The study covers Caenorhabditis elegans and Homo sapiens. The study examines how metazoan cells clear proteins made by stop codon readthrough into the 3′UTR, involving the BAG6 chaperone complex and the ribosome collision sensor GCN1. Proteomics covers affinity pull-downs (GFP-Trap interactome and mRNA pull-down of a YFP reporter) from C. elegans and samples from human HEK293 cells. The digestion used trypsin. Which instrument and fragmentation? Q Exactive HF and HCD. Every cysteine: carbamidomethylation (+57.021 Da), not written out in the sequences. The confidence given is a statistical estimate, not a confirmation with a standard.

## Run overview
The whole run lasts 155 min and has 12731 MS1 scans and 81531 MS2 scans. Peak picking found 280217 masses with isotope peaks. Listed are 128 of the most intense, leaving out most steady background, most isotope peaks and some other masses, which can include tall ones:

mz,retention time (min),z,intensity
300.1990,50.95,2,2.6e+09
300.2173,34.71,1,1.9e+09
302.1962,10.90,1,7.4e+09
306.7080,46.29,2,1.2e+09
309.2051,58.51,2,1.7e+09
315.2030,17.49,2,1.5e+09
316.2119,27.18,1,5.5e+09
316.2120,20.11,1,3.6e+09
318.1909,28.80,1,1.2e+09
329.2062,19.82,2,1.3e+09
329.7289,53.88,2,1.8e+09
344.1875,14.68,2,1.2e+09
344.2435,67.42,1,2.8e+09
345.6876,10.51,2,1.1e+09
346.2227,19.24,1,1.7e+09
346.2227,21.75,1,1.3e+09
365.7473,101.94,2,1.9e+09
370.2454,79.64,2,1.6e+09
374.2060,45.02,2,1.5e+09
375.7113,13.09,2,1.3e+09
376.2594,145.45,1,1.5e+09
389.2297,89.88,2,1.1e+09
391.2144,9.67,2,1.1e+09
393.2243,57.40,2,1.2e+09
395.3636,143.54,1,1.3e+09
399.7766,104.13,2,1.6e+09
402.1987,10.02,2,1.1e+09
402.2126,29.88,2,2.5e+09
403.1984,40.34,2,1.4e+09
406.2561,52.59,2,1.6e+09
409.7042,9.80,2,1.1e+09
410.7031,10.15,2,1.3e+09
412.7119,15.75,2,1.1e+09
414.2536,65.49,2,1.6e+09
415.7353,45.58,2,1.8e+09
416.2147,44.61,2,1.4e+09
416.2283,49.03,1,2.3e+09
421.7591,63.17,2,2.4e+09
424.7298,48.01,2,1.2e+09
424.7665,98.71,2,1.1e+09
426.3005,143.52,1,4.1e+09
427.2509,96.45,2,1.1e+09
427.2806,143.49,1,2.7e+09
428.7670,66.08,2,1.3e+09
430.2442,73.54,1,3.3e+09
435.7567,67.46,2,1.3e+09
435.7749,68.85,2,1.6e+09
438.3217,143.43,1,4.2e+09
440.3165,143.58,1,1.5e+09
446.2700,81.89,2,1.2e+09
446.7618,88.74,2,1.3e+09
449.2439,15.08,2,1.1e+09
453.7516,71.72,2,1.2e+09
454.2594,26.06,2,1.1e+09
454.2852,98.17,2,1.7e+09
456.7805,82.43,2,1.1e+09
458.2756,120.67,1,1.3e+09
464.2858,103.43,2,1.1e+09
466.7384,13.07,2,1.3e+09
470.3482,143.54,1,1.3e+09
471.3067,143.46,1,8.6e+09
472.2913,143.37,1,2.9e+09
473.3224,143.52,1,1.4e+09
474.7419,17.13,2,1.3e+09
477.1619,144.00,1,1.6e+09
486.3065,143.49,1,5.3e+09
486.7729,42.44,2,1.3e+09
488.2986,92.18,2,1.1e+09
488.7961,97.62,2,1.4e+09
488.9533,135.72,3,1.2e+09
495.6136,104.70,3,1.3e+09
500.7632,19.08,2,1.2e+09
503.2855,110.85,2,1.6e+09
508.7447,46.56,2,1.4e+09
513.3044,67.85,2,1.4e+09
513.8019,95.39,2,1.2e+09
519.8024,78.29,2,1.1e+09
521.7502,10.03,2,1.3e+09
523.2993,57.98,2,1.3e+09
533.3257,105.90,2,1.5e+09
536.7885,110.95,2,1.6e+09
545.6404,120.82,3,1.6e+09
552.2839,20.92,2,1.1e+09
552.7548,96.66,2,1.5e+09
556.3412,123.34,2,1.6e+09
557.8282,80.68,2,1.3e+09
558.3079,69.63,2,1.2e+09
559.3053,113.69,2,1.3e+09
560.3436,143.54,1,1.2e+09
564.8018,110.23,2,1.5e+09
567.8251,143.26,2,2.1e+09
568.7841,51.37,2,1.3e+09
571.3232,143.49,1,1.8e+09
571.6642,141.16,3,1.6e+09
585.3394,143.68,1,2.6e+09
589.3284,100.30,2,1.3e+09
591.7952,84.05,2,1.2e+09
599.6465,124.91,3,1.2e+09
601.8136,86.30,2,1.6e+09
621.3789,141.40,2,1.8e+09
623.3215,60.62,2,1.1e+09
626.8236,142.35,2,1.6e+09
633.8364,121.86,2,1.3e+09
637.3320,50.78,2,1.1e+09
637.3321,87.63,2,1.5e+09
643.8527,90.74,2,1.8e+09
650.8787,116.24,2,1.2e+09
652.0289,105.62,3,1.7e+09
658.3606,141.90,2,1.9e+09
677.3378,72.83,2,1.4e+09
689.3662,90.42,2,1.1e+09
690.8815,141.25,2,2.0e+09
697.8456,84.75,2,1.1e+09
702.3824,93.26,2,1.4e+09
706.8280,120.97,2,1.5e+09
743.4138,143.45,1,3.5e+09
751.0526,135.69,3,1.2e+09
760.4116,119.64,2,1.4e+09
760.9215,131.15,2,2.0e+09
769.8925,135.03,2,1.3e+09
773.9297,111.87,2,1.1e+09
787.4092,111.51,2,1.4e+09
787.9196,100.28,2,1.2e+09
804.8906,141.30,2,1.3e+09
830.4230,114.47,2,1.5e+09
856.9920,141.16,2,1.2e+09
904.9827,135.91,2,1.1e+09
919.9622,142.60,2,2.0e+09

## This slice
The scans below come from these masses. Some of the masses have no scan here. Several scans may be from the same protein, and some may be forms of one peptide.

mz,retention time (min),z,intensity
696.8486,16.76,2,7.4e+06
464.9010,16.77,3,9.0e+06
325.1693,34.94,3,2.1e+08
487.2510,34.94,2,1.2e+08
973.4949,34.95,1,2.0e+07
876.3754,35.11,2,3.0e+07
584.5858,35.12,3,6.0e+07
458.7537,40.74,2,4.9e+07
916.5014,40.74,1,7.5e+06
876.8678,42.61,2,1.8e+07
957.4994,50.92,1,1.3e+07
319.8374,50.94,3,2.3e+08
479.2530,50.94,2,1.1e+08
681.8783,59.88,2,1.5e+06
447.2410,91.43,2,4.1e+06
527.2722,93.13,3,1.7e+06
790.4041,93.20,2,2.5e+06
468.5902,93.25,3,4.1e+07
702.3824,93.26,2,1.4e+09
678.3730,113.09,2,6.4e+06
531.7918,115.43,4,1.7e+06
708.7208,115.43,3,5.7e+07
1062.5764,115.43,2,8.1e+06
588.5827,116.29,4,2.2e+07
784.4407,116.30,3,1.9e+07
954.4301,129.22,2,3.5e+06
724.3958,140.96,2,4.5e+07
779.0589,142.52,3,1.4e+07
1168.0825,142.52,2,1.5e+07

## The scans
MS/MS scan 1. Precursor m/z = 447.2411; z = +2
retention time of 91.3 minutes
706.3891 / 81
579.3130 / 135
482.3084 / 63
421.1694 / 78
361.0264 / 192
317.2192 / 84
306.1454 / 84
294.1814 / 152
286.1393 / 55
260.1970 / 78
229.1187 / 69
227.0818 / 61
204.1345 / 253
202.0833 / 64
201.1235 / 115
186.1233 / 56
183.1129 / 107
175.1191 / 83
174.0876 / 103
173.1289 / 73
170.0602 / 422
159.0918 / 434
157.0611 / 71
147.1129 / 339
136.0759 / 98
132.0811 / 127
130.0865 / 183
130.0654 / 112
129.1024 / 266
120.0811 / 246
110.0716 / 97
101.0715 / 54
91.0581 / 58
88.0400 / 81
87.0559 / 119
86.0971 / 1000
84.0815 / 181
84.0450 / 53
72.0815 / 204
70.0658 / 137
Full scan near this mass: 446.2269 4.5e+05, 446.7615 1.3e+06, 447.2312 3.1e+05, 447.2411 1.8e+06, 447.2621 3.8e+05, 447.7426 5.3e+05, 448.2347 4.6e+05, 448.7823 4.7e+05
Fragment assignments: y1 +K = 147.1129, y2 +F = 294.1814, y5 +ADV = 579.3130, b2 +NS = 202.0833, y1-H2O = 129.1024, y1-NH3 = 130.0865, a1 = 87.0559, a2 = 174.0876, internal SL-CO = 173.1289, internal SL-H2O = 183.1129, internal SL = 201.1235, internal ADV = 286.1393, imm V = 72.0815, imm K-NH3 = 84.0815, imm L/I = 86.0971, imm D = 88.0400, imm F = 120.0811
Call: NSLADVFK
Probability: 98%
Runners-up: nothing close

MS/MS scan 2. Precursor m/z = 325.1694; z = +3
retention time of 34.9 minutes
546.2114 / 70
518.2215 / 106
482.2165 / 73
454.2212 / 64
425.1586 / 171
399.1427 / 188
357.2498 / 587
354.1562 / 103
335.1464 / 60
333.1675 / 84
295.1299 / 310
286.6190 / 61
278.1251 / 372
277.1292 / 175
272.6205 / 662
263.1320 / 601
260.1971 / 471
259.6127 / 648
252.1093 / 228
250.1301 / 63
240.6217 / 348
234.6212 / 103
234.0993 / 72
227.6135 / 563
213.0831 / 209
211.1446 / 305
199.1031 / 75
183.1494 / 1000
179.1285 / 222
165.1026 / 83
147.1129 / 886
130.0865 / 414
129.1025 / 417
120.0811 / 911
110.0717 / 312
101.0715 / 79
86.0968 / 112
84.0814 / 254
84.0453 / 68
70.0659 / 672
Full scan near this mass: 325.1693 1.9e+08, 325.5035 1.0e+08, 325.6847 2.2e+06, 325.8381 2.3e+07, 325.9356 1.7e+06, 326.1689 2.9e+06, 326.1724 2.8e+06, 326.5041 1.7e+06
Fragment assignments: y1 +K = 147.1129, y2 +L = 260.1971, y3 +P = 357.2498, y3 2+ = 179.1285, b3 +GGH = 252.1093, b4 +M(+15.99) = 399.1427, b5 +F = 546.2114, y1-H2O = 129.1025, y1-NH3 = 130.0865, b3-H2O = 234.0993, b4-CH4SO = 335.1464, b5-CH4SO = 482.2165, a5 = 518.2215, internal PL-CO = 183.1494, internal PL = 211.1446, imm P = 70.0659, imm K-NH3 = 84.0814, imm L/I = 86.0968, imm H = 110.0717, imm F = 120.0811
Call: GGHM(+15.99)FAPLK
Probability: 99%
Runners-up: nothing close

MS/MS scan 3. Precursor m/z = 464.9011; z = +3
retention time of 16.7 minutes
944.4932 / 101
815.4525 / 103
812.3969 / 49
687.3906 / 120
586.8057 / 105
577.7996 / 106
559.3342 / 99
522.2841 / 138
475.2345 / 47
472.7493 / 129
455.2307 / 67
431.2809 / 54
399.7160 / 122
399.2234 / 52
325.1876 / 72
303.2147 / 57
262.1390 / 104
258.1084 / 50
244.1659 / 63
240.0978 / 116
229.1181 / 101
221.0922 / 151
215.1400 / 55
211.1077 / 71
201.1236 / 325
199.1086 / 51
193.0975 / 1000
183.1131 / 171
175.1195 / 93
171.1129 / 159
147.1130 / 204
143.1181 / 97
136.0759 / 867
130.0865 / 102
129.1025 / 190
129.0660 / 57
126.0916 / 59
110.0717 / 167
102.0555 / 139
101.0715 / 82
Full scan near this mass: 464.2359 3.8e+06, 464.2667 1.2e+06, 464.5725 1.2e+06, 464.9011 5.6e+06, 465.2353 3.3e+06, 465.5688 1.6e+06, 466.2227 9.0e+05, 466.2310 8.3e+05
Fragment assignments: y1 +K = 147.1130, y2 +R = 303.2147, y4 +QQ = 559.3342, y5 +Q = 687.3906, y6 +Q = 815.4525, y7 +E = 944.4932, y7 2+ = 472.7493, y8 2+ +V = 522.2841, y9 2+ +E = 586.8057, b2 +GY = 221.0922, y1-H2O = 129.1025, y1-NH3 = 130.0865, y6-NH3 2+ = 399.7160, y9-H2O 2+ = 577.7996, a2 = 193.0975, internal EV-CO = 201.1236, internal EV-H2O = 211.1077, internal EV = 229.1181, internal EQ-H2O = 240.0978, internal EQ = 258.1084, imm Q = 101.0715, imm E = 102.0555, imm Y = 136.0759
Call: GYEVEQQQQRK
Probability: 99%
Runners-up: nothing close

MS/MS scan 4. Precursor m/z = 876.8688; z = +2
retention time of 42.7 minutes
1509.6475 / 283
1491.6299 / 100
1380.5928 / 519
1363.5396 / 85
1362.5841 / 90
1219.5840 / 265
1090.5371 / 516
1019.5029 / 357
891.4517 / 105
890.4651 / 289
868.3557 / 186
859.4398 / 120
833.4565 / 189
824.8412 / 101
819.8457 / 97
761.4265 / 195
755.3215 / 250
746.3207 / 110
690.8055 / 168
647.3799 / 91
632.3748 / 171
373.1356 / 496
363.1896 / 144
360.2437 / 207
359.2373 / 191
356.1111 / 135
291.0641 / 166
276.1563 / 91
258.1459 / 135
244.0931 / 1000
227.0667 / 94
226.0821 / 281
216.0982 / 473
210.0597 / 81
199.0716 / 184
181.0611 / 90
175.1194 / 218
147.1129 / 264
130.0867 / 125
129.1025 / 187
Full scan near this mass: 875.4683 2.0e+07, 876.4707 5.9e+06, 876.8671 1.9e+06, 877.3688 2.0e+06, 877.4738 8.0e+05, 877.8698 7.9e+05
Fragment assignments: no ion series assigned
Call: unknown

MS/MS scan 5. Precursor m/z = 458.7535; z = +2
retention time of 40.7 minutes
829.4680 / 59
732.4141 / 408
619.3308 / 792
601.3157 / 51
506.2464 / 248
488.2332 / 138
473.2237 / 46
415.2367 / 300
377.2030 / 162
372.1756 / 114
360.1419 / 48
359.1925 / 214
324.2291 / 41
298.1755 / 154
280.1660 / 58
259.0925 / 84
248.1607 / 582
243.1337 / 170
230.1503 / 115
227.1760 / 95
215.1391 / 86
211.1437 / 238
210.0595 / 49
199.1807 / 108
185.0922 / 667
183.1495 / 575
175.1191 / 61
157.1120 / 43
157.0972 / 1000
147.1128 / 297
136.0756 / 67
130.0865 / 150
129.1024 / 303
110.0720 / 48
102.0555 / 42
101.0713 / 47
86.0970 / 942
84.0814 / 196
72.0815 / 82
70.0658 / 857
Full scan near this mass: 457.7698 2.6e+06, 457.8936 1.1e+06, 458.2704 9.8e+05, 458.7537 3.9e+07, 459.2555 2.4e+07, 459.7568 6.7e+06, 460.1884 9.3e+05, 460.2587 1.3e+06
Fragment assignments: y1 +K = 147.1128, y2 +T = 248.1607, y3 +E = 377.2030, y4 +E = 506.2464, y5 +L = 619.3308, y6 +I = 732.4141, y7 +P = 829.4680, y7 2+ = 415.2367, b2 +SP = 185.0922, b3 +I = 298.1755, y1-H2O = 129.1024, y1-NH3 = 130.0865, y2-H2O = 230.1503, y3-H2O = 359.1925, y4-H2O = 488.2332, y5-H2O = 601.3157, b3-H2O = 280.1660, a2 = 157.0972, internal PI-CO = 183.1495, internal IL-CO = 199.1807, internal PI = 211.1437, internal LE-CO = 215.1391, internal IL = 227.1760, internal LE = 243.1337, internal EE = 259.0925, internal PIL = 324.2291, internal EET = 360.1419, internal LEE = 372.1756, internal LEET = 473.2237, imm P = 70.0658, imm K-NH3 = 84.0814, imm L/I = 86.0970, imm E = 102.0555
Call: SPILEETK
Probability: 99%
Runners-up: nothing close

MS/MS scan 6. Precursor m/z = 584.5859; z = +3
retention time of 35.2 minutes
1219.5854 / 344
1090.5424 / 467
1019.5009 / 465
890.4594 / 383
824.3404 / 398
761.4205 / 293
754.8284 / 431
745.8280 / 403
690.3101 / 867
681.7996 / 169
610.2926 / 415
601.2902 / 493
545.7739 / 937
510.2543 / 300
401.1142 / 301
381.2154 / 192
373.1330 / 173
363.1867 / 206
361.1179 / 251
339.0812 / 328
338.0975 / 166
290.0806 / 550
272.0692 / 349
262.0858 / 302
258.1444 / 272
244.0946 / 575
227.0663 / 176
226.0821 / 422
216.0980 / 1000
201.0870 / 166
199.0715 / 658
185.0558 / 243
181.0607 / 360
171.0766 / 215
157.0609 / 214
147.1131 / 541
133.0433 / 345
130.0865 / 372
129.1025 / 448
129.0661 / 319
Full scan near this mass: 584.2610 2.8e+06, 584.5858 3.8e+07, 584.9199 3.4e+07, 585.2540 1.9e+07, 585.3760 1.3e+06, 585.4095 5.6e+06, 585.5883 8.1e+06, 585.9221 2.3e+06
Fragment assignments: y1 +K = 147.1131, y3 +SE = 363.1867, y6 +ERL = 761.4205, y6 2+ = 381.2154, y7 +E = 890.4594, y8 +E = 1019.5009, y8 2+ = 510.2543, y9 +A = 1090.5424, y9 2+ = 545.7739, y10 +E = 1219.5854, y10 2+ = 610.2926, y11 2+ +C = 690.3101, y12 2+ +E = 754.8284, b2 +NE = 244.0946, b3 +E = 373.1330, y1-H2O = 129.1025, y1-NH3 = 130.0865, y2-H2O = 258.1444, y10-H2O 2+ = 601.2902, y11-NH3 2+ = 681.7996, y12-H2O 2+ = 745.8280, b2-H2O = 226.0821, b2-NH3 = 227.0663, a2 = 216.0980, internal EA = 201.0870, internal EC-CO = 262.0858, internal EC-H2O = 272.0692, internal EC = 290.0806, internal CEA = 361.1179, imm C(cam) = 133.0433
Call: NEECEAEEERLSEK
Probability: 99%
Runners-up: nothing close

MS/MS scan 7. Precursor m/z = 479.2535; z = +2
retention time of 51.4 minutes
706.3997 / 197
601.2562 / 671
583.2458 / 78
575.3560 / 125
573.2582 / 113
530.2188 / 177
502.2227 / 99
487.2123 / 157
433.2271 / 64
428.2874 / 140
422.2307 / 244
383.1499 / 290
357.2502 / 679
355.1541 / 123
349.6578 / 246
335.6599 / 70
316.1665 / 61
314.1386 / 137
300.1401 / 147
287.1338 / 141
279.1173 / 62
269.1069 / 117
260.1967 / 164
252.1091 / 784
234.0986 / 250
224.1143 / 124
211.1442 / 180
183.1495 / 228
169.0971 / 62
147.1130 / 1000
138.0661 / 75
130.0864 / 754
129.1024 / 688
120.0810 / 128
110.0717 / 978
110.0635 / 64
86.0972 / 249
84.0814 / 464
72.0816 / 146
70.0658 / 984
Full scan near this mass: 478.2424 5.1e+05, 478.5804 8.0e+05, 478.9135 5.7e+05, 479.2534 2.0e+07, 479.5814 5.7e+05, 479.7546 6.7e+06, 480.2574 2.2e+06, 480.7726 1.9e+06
Against scan 2, the neutral mass is about 15.99 Da lighter. The peaks in common include scan 2's b3, y1, y2 and y3. Moved by the same mass: that scan's b4 to 383.1499, b5 to 530.2188.
Fragment assignments: y1 +K = 147.1130, y2 +L = 260.1967, y3 +P = 357.2502, y4 +A = 428.2874, y5 +F = 575.3560, y6 +M = 706.3997, y7 2+ +H = 422.2307, b3 +GGH = 252.1091, b4 +M = 383.1499, b5 +F = 530.2188, b6 +A = 601.2562, b7 2+ +P = 349.6578, y1-H2O = 129.1024, y1-NH3 = 130.0864, b3-H2O = 234.0986, b6-H2O = 583.2458, a3 = 224.1143, a4 = 355.1541, a5 = 502.2227, a6 = 573.2582, internal AP = 169.0971, internal PL-CO = 183.1495, internal PL = 211.1442, internal HM = 269.1069, internal MF = 279.1173, internal FAP = 316.1665, internal HMFA = 487.2123, imm P = 70.0658, imm K-NH3 = 84.0814, imm L/I = 86.0972, imm H = 110.0717, imm F = 120.0810
Call: GGHMFAPLK
Probability: 99%
Runners-up: nothing close

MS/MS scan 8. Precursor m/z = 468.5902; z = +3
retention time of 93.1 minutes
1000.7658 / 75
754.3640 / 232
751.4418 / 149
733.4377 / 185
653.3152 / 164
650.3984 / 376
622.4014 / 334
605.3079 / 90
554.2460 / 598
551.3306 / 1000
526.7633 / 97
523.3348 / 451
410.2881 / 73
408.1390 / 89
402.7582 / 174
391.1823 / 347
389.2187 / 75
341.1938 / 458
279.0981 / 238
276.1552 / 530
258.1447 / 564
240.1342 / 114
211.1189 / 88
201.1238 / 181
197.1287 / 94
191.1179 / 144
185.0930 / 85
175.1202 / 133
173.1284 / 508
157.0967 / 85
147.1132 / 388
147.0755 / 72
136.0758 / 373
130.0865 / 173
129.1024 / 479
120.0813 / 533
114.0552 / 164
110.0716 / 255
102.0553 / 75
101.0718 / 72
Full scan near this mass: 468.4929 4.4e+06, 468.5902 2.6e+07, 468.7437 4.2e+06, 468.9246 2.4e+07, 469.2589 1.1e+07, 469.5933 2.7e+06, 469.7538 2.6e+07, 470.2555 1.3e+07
Fragment assignments: y1 +K = 147.1132, y2 +E = 276.1552, y3 +D = 391.1823, y4 +Y = 554.2460, y5 +V = 653.3152, y6 +T = 754.3640, b1 +(+42.01)-A = 114.0552, b2 +A = 185.0930, b3 +R = 341.1938, b5 +PL = 551.3306, b6 +V = 650.3984, b7 +T = 751.4418, y1-H2O = 129.1024, y1-NH3 = 130.0865, y2-H2O = 258.1447, b7-H2O = 733.4377, a2 = 157.0967, a5 = 523.3348, a6 = 622.4014, internal VT-CO = 173.1284, internal VT = 201.1238, internal YD = 279.0981, internal YDE = 408.1390, imm E = 102.0553, imm Y = 136.0758
Call: (+42.01)-AARPLVTVYDEK
Probability: 99%
Runners-up: nothing close

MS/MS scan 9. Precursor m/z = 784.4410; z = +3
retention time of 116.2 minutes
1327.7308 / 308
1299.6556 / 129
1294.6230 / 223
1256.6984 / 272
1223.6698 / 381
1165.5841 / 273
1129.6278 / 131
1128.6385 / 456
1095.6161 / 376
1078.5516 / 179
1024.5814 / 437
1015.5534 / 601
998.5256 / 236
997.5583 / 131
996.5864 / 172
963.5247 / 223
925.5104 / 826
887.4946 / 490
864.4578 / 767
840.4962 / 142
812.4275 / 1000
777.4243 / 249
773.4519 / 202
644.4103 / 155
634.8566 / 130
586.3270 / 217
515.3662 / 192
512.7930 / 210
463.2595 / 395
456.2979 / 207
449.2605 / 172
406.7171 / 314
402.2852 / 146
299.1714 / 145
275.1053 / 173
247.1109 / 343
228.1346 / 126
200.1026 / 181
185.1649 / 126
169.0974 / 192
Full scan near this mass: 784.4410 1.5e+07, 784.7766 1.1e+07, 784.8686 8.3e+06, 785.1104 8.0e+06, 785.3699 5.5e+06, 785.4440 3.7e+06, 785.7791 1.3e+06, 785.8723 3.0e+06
Fragment assignments: y3 +RVK = 402.2852, y4 +I = 515.3662, y5 +E = 644.4103, y6 +E = 773.4519, y7 +N = 887.4946, y8 +Q = 1015.5534, y9 +L = 1128.6385, y10 +Q = 1256.6984, y11 +A = 1327.7308, y16 2+ = 963.5247, b7 = 812.4275, b7 2+ = 406.7171, b8 +I = 925.5104, b8 2+ = 463.2595, b9 +V = 1024.5814, b9 2+ = 512.7930, b10 +A = 1095.6161, b11 +Q = 1223.6698, y8-NH3 = 998.5256, a2 = 185.1649, a9 = 996.5864, internal AQ = 200.1026, internal VAQ = 299.1714
Call: VIRGEQEIVAQLQNEEIRVK
Probability: 99%
Runners-up: nothing close

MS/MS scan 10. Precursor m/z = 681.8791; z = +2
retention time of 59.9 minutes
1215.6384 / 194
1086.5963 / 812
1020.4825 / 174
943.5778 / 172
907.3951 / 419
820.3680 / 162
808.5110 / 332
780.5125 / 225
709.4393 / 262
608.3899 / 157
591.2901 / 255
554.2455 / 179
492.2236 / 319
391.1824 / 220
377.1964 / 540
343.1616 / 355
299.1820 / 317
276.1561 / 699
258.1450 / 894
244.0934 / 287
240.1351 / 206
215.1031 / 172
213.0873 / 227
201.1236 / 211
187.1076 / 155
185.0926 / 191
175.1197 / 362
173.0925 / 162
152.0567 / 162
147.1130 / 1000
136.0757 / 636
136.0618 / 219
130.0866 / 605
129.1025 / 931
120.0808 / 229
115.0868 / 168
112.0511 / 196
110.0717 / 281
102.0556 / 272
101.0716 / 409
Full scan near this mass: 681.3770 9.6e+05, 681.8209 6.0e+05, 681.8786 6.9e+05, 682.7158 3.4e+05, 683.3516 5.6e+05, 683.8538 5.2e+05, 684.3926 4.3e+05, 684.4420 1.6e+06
Fragment assignments: y1 +K = 147.1130, y2 +E = 276.1561, y3 +D = 391.1824, y4 +Y = 554.2455, b3 +AAR = 299.1820, b6 +PLV = 608.3899, b7 +T = 709.4393, b8 +V = 808.5110, b10 +YD = 1086.5963, b11 +E = 1215.6384, y1-H2O = 129.1025, y1-NH3 = 130.0866, y2-H2O = 258.1450, a2 = 115.0868, a8 = 780.5125, internal VT = 201.1236, imm E = 102.0556, imm Y = 136.0757
Call: AARPLVTVYDEK picked at isotope +1
Probability: 99%
Runners-up: nothing close

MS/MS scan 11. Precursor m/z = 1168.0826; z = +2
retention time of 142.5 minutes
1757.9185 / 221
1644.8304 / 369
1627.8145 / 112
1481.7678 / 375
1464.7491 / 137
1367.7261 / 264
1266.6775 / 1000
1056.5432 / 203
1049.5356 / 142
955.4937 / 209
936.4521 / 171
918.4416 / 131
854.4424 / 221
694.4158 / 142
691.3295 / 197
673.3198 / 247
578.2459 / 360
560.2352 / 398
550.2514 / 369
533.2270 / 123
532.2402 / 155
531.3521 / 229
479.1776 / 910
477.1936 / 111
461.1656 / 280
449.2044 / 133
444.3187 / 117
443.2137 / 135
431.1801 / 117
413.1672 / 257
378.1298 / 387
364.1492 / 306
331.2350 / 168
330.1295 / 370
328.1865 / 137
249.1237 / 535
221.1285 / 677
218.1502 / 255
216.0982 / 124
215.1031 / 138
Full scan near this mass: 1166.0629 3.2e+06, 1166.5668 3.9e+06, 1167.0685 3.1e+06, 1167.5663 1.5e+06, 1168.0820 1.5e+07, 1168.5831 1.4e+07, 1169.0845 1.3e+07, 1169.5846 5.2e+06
Fragment assignments: y2 +AK = 218.1502, y3 +I = 331.2350, y4 +L = 444.3187, y5 +S = 531.3521, y6 +Y = 694.4158, y7 +C = 854.4424, y8 +T = 955.4937, y9 +T = 1056.5432, y11 +PL = 1266.6775, y12 +T = 1367.7261, y13 +N = 1481.7678, y14 +Y = 1644.8304, y15 +L = 1757.9185, b2 +TF = 249.1237, b3 +D = 364.1492, b4 +D = 479.1776, b5 +V = 578.2459, b6 +L = 691.3295, y13-NH3 = 1464.7491, y14-NH3 = 1627.8145, b4-H2O = 461.1656, b5-H2O = 560.2352, b6-H2O = 673.3198, a2 = 221.1285, a5 = 550.2514, internal DV = 215.1031, internal NT = 216.0982, internal DVL = 328.1865, internal DDV = 330.1295, internal FDD = 378.1298, internal DDVL = 443.2137
Call: TFDDVLYNTPLTTCYSLIAK
Probability: 99%
Runners-up: nothing close

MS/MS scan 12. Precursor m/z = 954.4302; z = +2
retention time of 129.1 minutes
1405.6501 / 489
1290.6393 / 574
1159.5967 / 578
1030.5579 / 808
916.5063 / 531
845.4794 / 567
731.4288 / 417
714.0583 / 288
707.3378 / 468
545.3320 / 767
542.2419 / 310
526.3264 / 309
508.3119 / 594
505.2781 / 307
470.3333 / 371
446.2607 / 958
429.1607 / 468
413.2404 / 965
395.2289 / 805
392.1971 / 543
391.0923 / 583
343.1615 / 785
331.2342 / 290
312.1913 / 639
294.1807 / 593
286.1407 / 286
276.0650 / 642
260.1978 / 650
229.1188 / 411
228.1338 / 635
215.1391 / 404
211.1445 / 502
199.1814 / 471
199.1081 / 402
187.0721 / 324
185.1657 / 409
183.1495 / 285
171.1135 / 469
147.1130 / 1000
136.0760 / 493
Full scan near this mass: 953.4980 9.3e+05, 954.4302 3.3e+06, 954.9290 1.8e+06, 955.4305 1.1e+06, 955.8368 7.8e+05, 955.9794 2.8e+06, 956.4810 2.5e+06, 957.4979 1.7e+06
Fragment assignments: no ion series assigned
Call: no confident match

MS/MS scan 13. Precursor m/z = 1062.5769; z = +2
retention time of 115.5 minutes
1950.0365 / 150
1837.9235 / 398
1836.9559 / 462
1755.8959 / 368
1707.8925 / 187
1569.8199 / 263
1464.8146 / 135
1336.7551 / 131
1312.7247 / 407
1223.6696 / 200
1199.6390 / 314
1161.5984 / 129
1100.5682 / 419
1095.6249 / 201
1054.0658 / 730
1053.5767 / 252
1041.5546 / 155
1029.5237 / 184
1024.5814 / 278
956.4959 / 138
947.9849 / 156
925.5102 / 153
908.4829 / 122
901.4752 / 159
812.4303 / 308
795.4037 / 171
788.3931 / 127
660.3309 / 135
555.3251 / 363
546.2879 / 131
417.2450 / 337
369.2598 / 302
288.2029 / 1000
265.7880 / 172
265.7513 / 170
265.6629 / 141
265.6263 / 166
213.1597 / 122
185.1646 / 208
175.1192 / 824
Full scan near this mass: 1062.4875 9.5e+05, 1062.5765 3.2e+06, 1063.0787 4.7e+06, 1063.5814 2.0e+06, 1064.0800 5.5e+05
Compared with scan 9, this peptide measures about 227.16 Da lighter. Recurring here: scan 9's b7, b8, b9, b10 and b11. Shifted by that mass: that scan's y3 to 175.1192 (y1 here), y4 to 288.2029 (y2 here), y5 to 417.2450 (y3 here), y6 to 546.2879 (y4 here), y7 to 660.3309 (y5 here).
Fragment assignments: y1 +R = 175.1192, y2 +I = 288.2029, y3 +E = 417.2450, y4 +E = 546.2879, y5 +N = 660.3309, y6 +Q = 788.3931, y7 +L = 901.4752, y8 +Q = 1029.5237, y9 +A = 1100.5682, y10 +V = 1199.6390, y11 +I = 1312.7247, y13 +QE = 1569.8199, y15 +GE = 1755.8959, y16 2+ +R = 956.4959, b2 +VI = 213.1597, b3 +R = 369.2598, b5 +GE = 555.3251, b7 +QE = 812.4303, b8 +I = 925.5102, b9 +V = 1024.5814, b10 +A = 1095.6249, b11 +Q = 1223.6696, b12 +L = 1336.7551, b13 +Q = 1464.8146, b15 +NE = 1707.8925, b16 +E = 1836.9559, b17 +I = 1950.0365, y16-NH3 2+ = 947.9849, b7-NH3 = 795.4037, b8-NH3 = 908.4829, a2 = 185.1646, prec-H2O 2+ = 1053.5767, prec-NH3 2+ = 1054.0658
Call: VIRGEQEIVAQLQNEEIR
Probability: 99%
Runners-up: nothing close

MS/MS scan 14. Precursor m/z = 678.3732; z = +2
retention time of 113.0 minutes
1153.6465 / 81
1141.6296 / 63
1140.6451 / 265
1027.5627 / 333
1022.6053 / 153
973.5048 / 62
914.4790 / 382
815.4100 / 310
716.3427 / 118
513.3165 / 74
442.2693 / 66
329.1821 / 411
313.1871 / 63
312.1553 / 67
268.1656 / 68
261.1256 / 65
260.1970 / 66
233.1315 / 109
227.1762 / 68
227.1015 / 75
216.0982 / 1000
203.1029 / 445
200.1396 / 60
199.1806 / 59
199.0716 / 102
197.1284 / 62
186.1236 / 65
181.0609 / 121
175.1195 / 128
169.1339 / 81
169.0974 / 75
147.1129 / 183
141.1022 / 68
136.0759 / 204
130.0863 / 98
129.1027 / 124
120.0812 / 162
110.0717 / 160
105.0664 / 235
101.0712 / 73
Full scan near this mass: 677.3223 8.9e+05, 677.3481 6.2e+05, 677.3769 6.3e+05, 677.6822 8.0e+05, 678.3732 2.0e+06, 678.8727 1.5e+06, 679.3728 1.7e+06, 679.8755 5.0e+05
Fragment assignments: y2 +PS = 203.1029, y6 = 716.3427, y7 +V = 815.4100, y8 +V = 914.4790, y9 +L = 1027.5627, y10 +L = 1140.6451, b2 +SQ = 216.0982, b3 +L = 329.1821, b4 +L = 442.2693, b9 = 1022.6053, b10 +M = 1153.6465, b2-NH3 = 199.0716, b3-NH3 = 312.1553, internal LL-CO = 199.1806, internal PE = 227.1015, internal LL = 227.1762, imm Q = 101.0712
Call: SQLLVVRPEMPS
Probability: 99%
Runners-up: nothing close

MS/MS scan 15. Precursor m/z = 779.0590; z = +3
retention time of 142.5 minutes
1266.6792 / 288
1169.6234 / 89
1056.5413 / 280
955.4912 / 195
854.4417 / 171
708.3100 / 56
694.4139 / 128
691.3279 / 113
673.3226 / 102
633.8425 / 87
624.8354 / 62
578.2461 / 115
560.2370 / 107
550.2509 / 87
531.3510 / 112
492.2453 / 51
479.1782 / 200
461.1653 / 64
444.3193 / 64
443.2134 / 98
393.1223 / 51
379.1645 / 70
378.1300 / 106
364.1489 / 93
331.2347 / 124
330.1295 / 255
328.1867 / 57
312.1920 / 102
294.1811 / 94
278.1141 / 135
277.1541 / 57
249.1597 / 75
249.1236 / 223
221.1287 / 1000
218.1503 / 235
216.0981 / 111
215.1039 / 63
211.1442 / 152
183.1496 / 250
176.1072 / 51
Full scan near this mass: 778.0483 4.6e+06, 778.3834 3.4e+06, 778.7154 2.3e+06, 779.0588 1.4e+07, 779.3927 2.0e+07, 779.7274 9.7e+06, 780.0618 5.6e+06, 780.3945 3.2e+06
The same neutral mass as scan 11, in a different charge state and at about the same time. The peaks in common include scan 11's y3, y4, y5, y6, y7, y8, y9 and y11.
Fragment assignments: y2 +AK = 218.1503, y3 +I = 331.2347, y4 +L = 444.3193, y5 +S = 531.3510, y6 +Y = 694.4139, y7 +C = 854.4417, y8 +T = 955.4912, y9 +T = 1056.5413, y10 +L = 1169.6234, y11 +P = 1266.6792, y11 2+ = 633.8425, b2 +TF = 249.1236, b3 +D = 364.1489, b4 +D = 479.1782, b5 +V = 578.2461, b6 +L = 691.3279, y11-H2O 2+ = 624.8354, b4-H2O = 461.1653, b5-H2O = 560.2370, b6-H2O = 673.3226, a2 = 221.1287, a5 = 550.2509, internal PL-CO = 183.1496, internal PL = 211.1442, internal DV = 215.1039, internal NT = 216.0981, internal LY-CO = 249.1597, internal LY = 277.1541, internal YN = 278.1141, internal TPL-H2O = 294.1811, internal TPL = 312.1920, internal DVL = 328.1867, internal DDV = 330.1295, internal FDD = 378.1300, internal YNT = 379.1645, internal DDVL = 443.2134, internal LYNT = 492.2453
Call: TFDDVLYNTPLTTCYSLIAK
Probability: 99%
Runners-up: nothing close

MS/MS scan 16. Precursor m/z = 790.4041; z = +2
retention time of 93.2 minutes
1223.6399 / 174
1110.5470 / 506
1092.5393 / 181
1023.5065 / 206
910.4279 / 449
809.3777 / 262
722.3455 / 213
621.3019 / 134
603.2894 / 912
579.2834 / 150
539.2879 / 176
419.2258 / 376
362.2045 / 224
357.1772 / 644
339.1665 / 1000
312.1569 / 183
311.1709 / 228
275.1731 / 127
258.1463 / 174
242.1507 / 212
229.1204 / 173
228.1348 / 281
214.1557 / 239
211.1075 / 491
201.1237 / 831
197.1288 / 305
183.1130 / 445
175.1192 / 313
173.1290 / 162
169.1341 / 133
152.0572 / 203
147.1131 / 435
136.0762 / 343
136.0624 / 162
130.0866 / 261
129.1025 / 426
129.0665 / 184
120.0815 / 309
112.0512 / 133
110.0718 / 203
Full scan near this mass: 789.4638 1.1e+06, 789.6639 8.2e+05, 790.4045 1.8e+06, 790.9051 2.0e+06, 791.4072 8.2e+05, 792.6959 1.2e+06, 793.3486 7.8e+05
Fragment assignments: y1 +K = 147.1131, y2 +Q = 275.1731, y3 +S = 362.2045, y4 +G = 419.2258, y5 +W(+15.99) = 621.3019, y6 +T = 722.3455, y7 +S = 809.3777, y8 +T = 910.4279, y9 +L = 1023.5065, y10 +S = 1110.5470, y11 +L = 1223.6399, b2 +EV = 229.1204, b3 +Q = 357.1772, y1-H2O = 129.1025, y1-NH3 = 130.0866, y2-NH3 = 258.1463, y5-H2O = 603.2894, y10-H2O = 1092.5393, b2-H2O = 211.1075, b3-H2O = 339.1665, b5-H2O = 539.2879, a2 = 201.1237, internal QL-CO = 214.1557, internal VQ = 228.1348, internal QL = 242.1507
Call: EVQLSLTSTW(+15.99)GSQK
Probability: 90%
Runners-up: nothing close

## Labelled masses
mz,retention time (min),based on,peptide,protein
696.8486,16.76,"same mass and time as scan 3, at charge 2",GYEVEQQQQRK,vit-2
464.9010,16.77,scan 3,GYEVEQQQQRK,vit-2
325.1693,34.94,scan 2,GGHM(+15.99)FAPLK,rpl-4
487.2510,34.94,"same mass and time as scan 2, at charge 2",GGHM(+15.99)FAPLK,rpl-4
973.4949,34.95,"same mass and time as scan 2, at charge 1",GGHM(+15.99)FAPLK,rpl-4
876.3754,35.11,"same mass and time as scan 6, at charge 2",NEECEAEEERLSEK,vit-2 (or a close relative)
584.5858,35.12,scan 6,NEECEAEEERLSEK,vit-2 (or a close relative)
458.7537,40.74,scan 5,SPILEETK,vit-2 (or a close relative)
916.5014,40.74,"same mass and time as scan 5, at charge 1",SPILEETK,vit-2 (or a close relative)
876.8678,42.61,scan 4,unknown,-
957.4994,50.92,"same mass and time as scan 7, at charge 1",GGHMFAPLK,rpl-4
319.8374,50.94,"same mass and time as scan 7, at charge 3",GGHMFAPLK,rpl-4
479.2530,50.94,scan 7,GGHMFAPLK,rpl-4
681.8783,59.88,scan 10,AARPLVTVYDEK picked at isotope +1,rpl-4
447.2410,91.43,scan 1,NSLADVFK,ugt-21
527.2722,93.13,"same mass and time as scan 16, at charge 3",EVQLSLTSTW(+15.99)GSQK,vit-2 (or a close relative)
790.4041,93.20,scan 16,EVQLSLTSTW(+15.99)GSQK,vit-2 (or a close relative)
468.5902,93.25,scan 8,(+42.01)-AARPLVTVYDEK,rpl-4
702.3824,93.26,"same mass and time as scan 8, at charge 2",(+42.01)-AARPLVTVYDEK,rpl-4
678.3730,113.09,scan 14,SQLLVVRPEMPS,vit-2 (or a close relative)
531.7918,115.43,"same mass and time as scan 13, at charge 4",VIRGEQEIVAQLQNEEIR,vit-2 (or a close relative)
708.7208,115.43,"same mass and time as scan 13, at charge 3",VIRGEQEIVAQLQNEEIR,vit-2 (or a close relative)
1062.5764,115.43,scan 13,VIRGEQEIVAQLQNEEIR,vit-2 (or a close relative)
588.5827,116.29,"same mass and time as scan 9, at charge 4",VIRGEQEIVAQLQNEEIRVK,vit-2 (or a close relative)
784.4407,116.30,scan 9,VIRGEQEIVAQLQNEEIRVK,vit-2 (or a close relative)
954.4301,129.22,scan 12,unknown,-
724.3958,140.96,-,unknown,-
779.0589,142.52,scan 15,TFDDVLYNTPLTTCYSLIAK,vit-2 (or a close relative)
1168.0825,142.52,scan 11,TFDDVLYNTPLTTCYSLIAK,vit-2 (or a close relative)

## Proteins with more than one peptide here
- Scans 2, 7, 8 and 10: 2 peptides of Large ribosomal subunit protein uL4 (rpl-4, O02056). These scans cover residues 2-13 and 97-105 of its 345 residues.
- Scans 3, 5, 6, 9, 11, 13, 14, 15 and 16: 8 peptides of Vitellogenin-2 (vit-2, P05690). These scans cover residues 1116-1123, 1129-1140, 1152-1165, 1319-1338, 1364-1383, 1473-1486 and 1556-1566 of its 1613 residues. 7 of the peptides could also come from a close relative.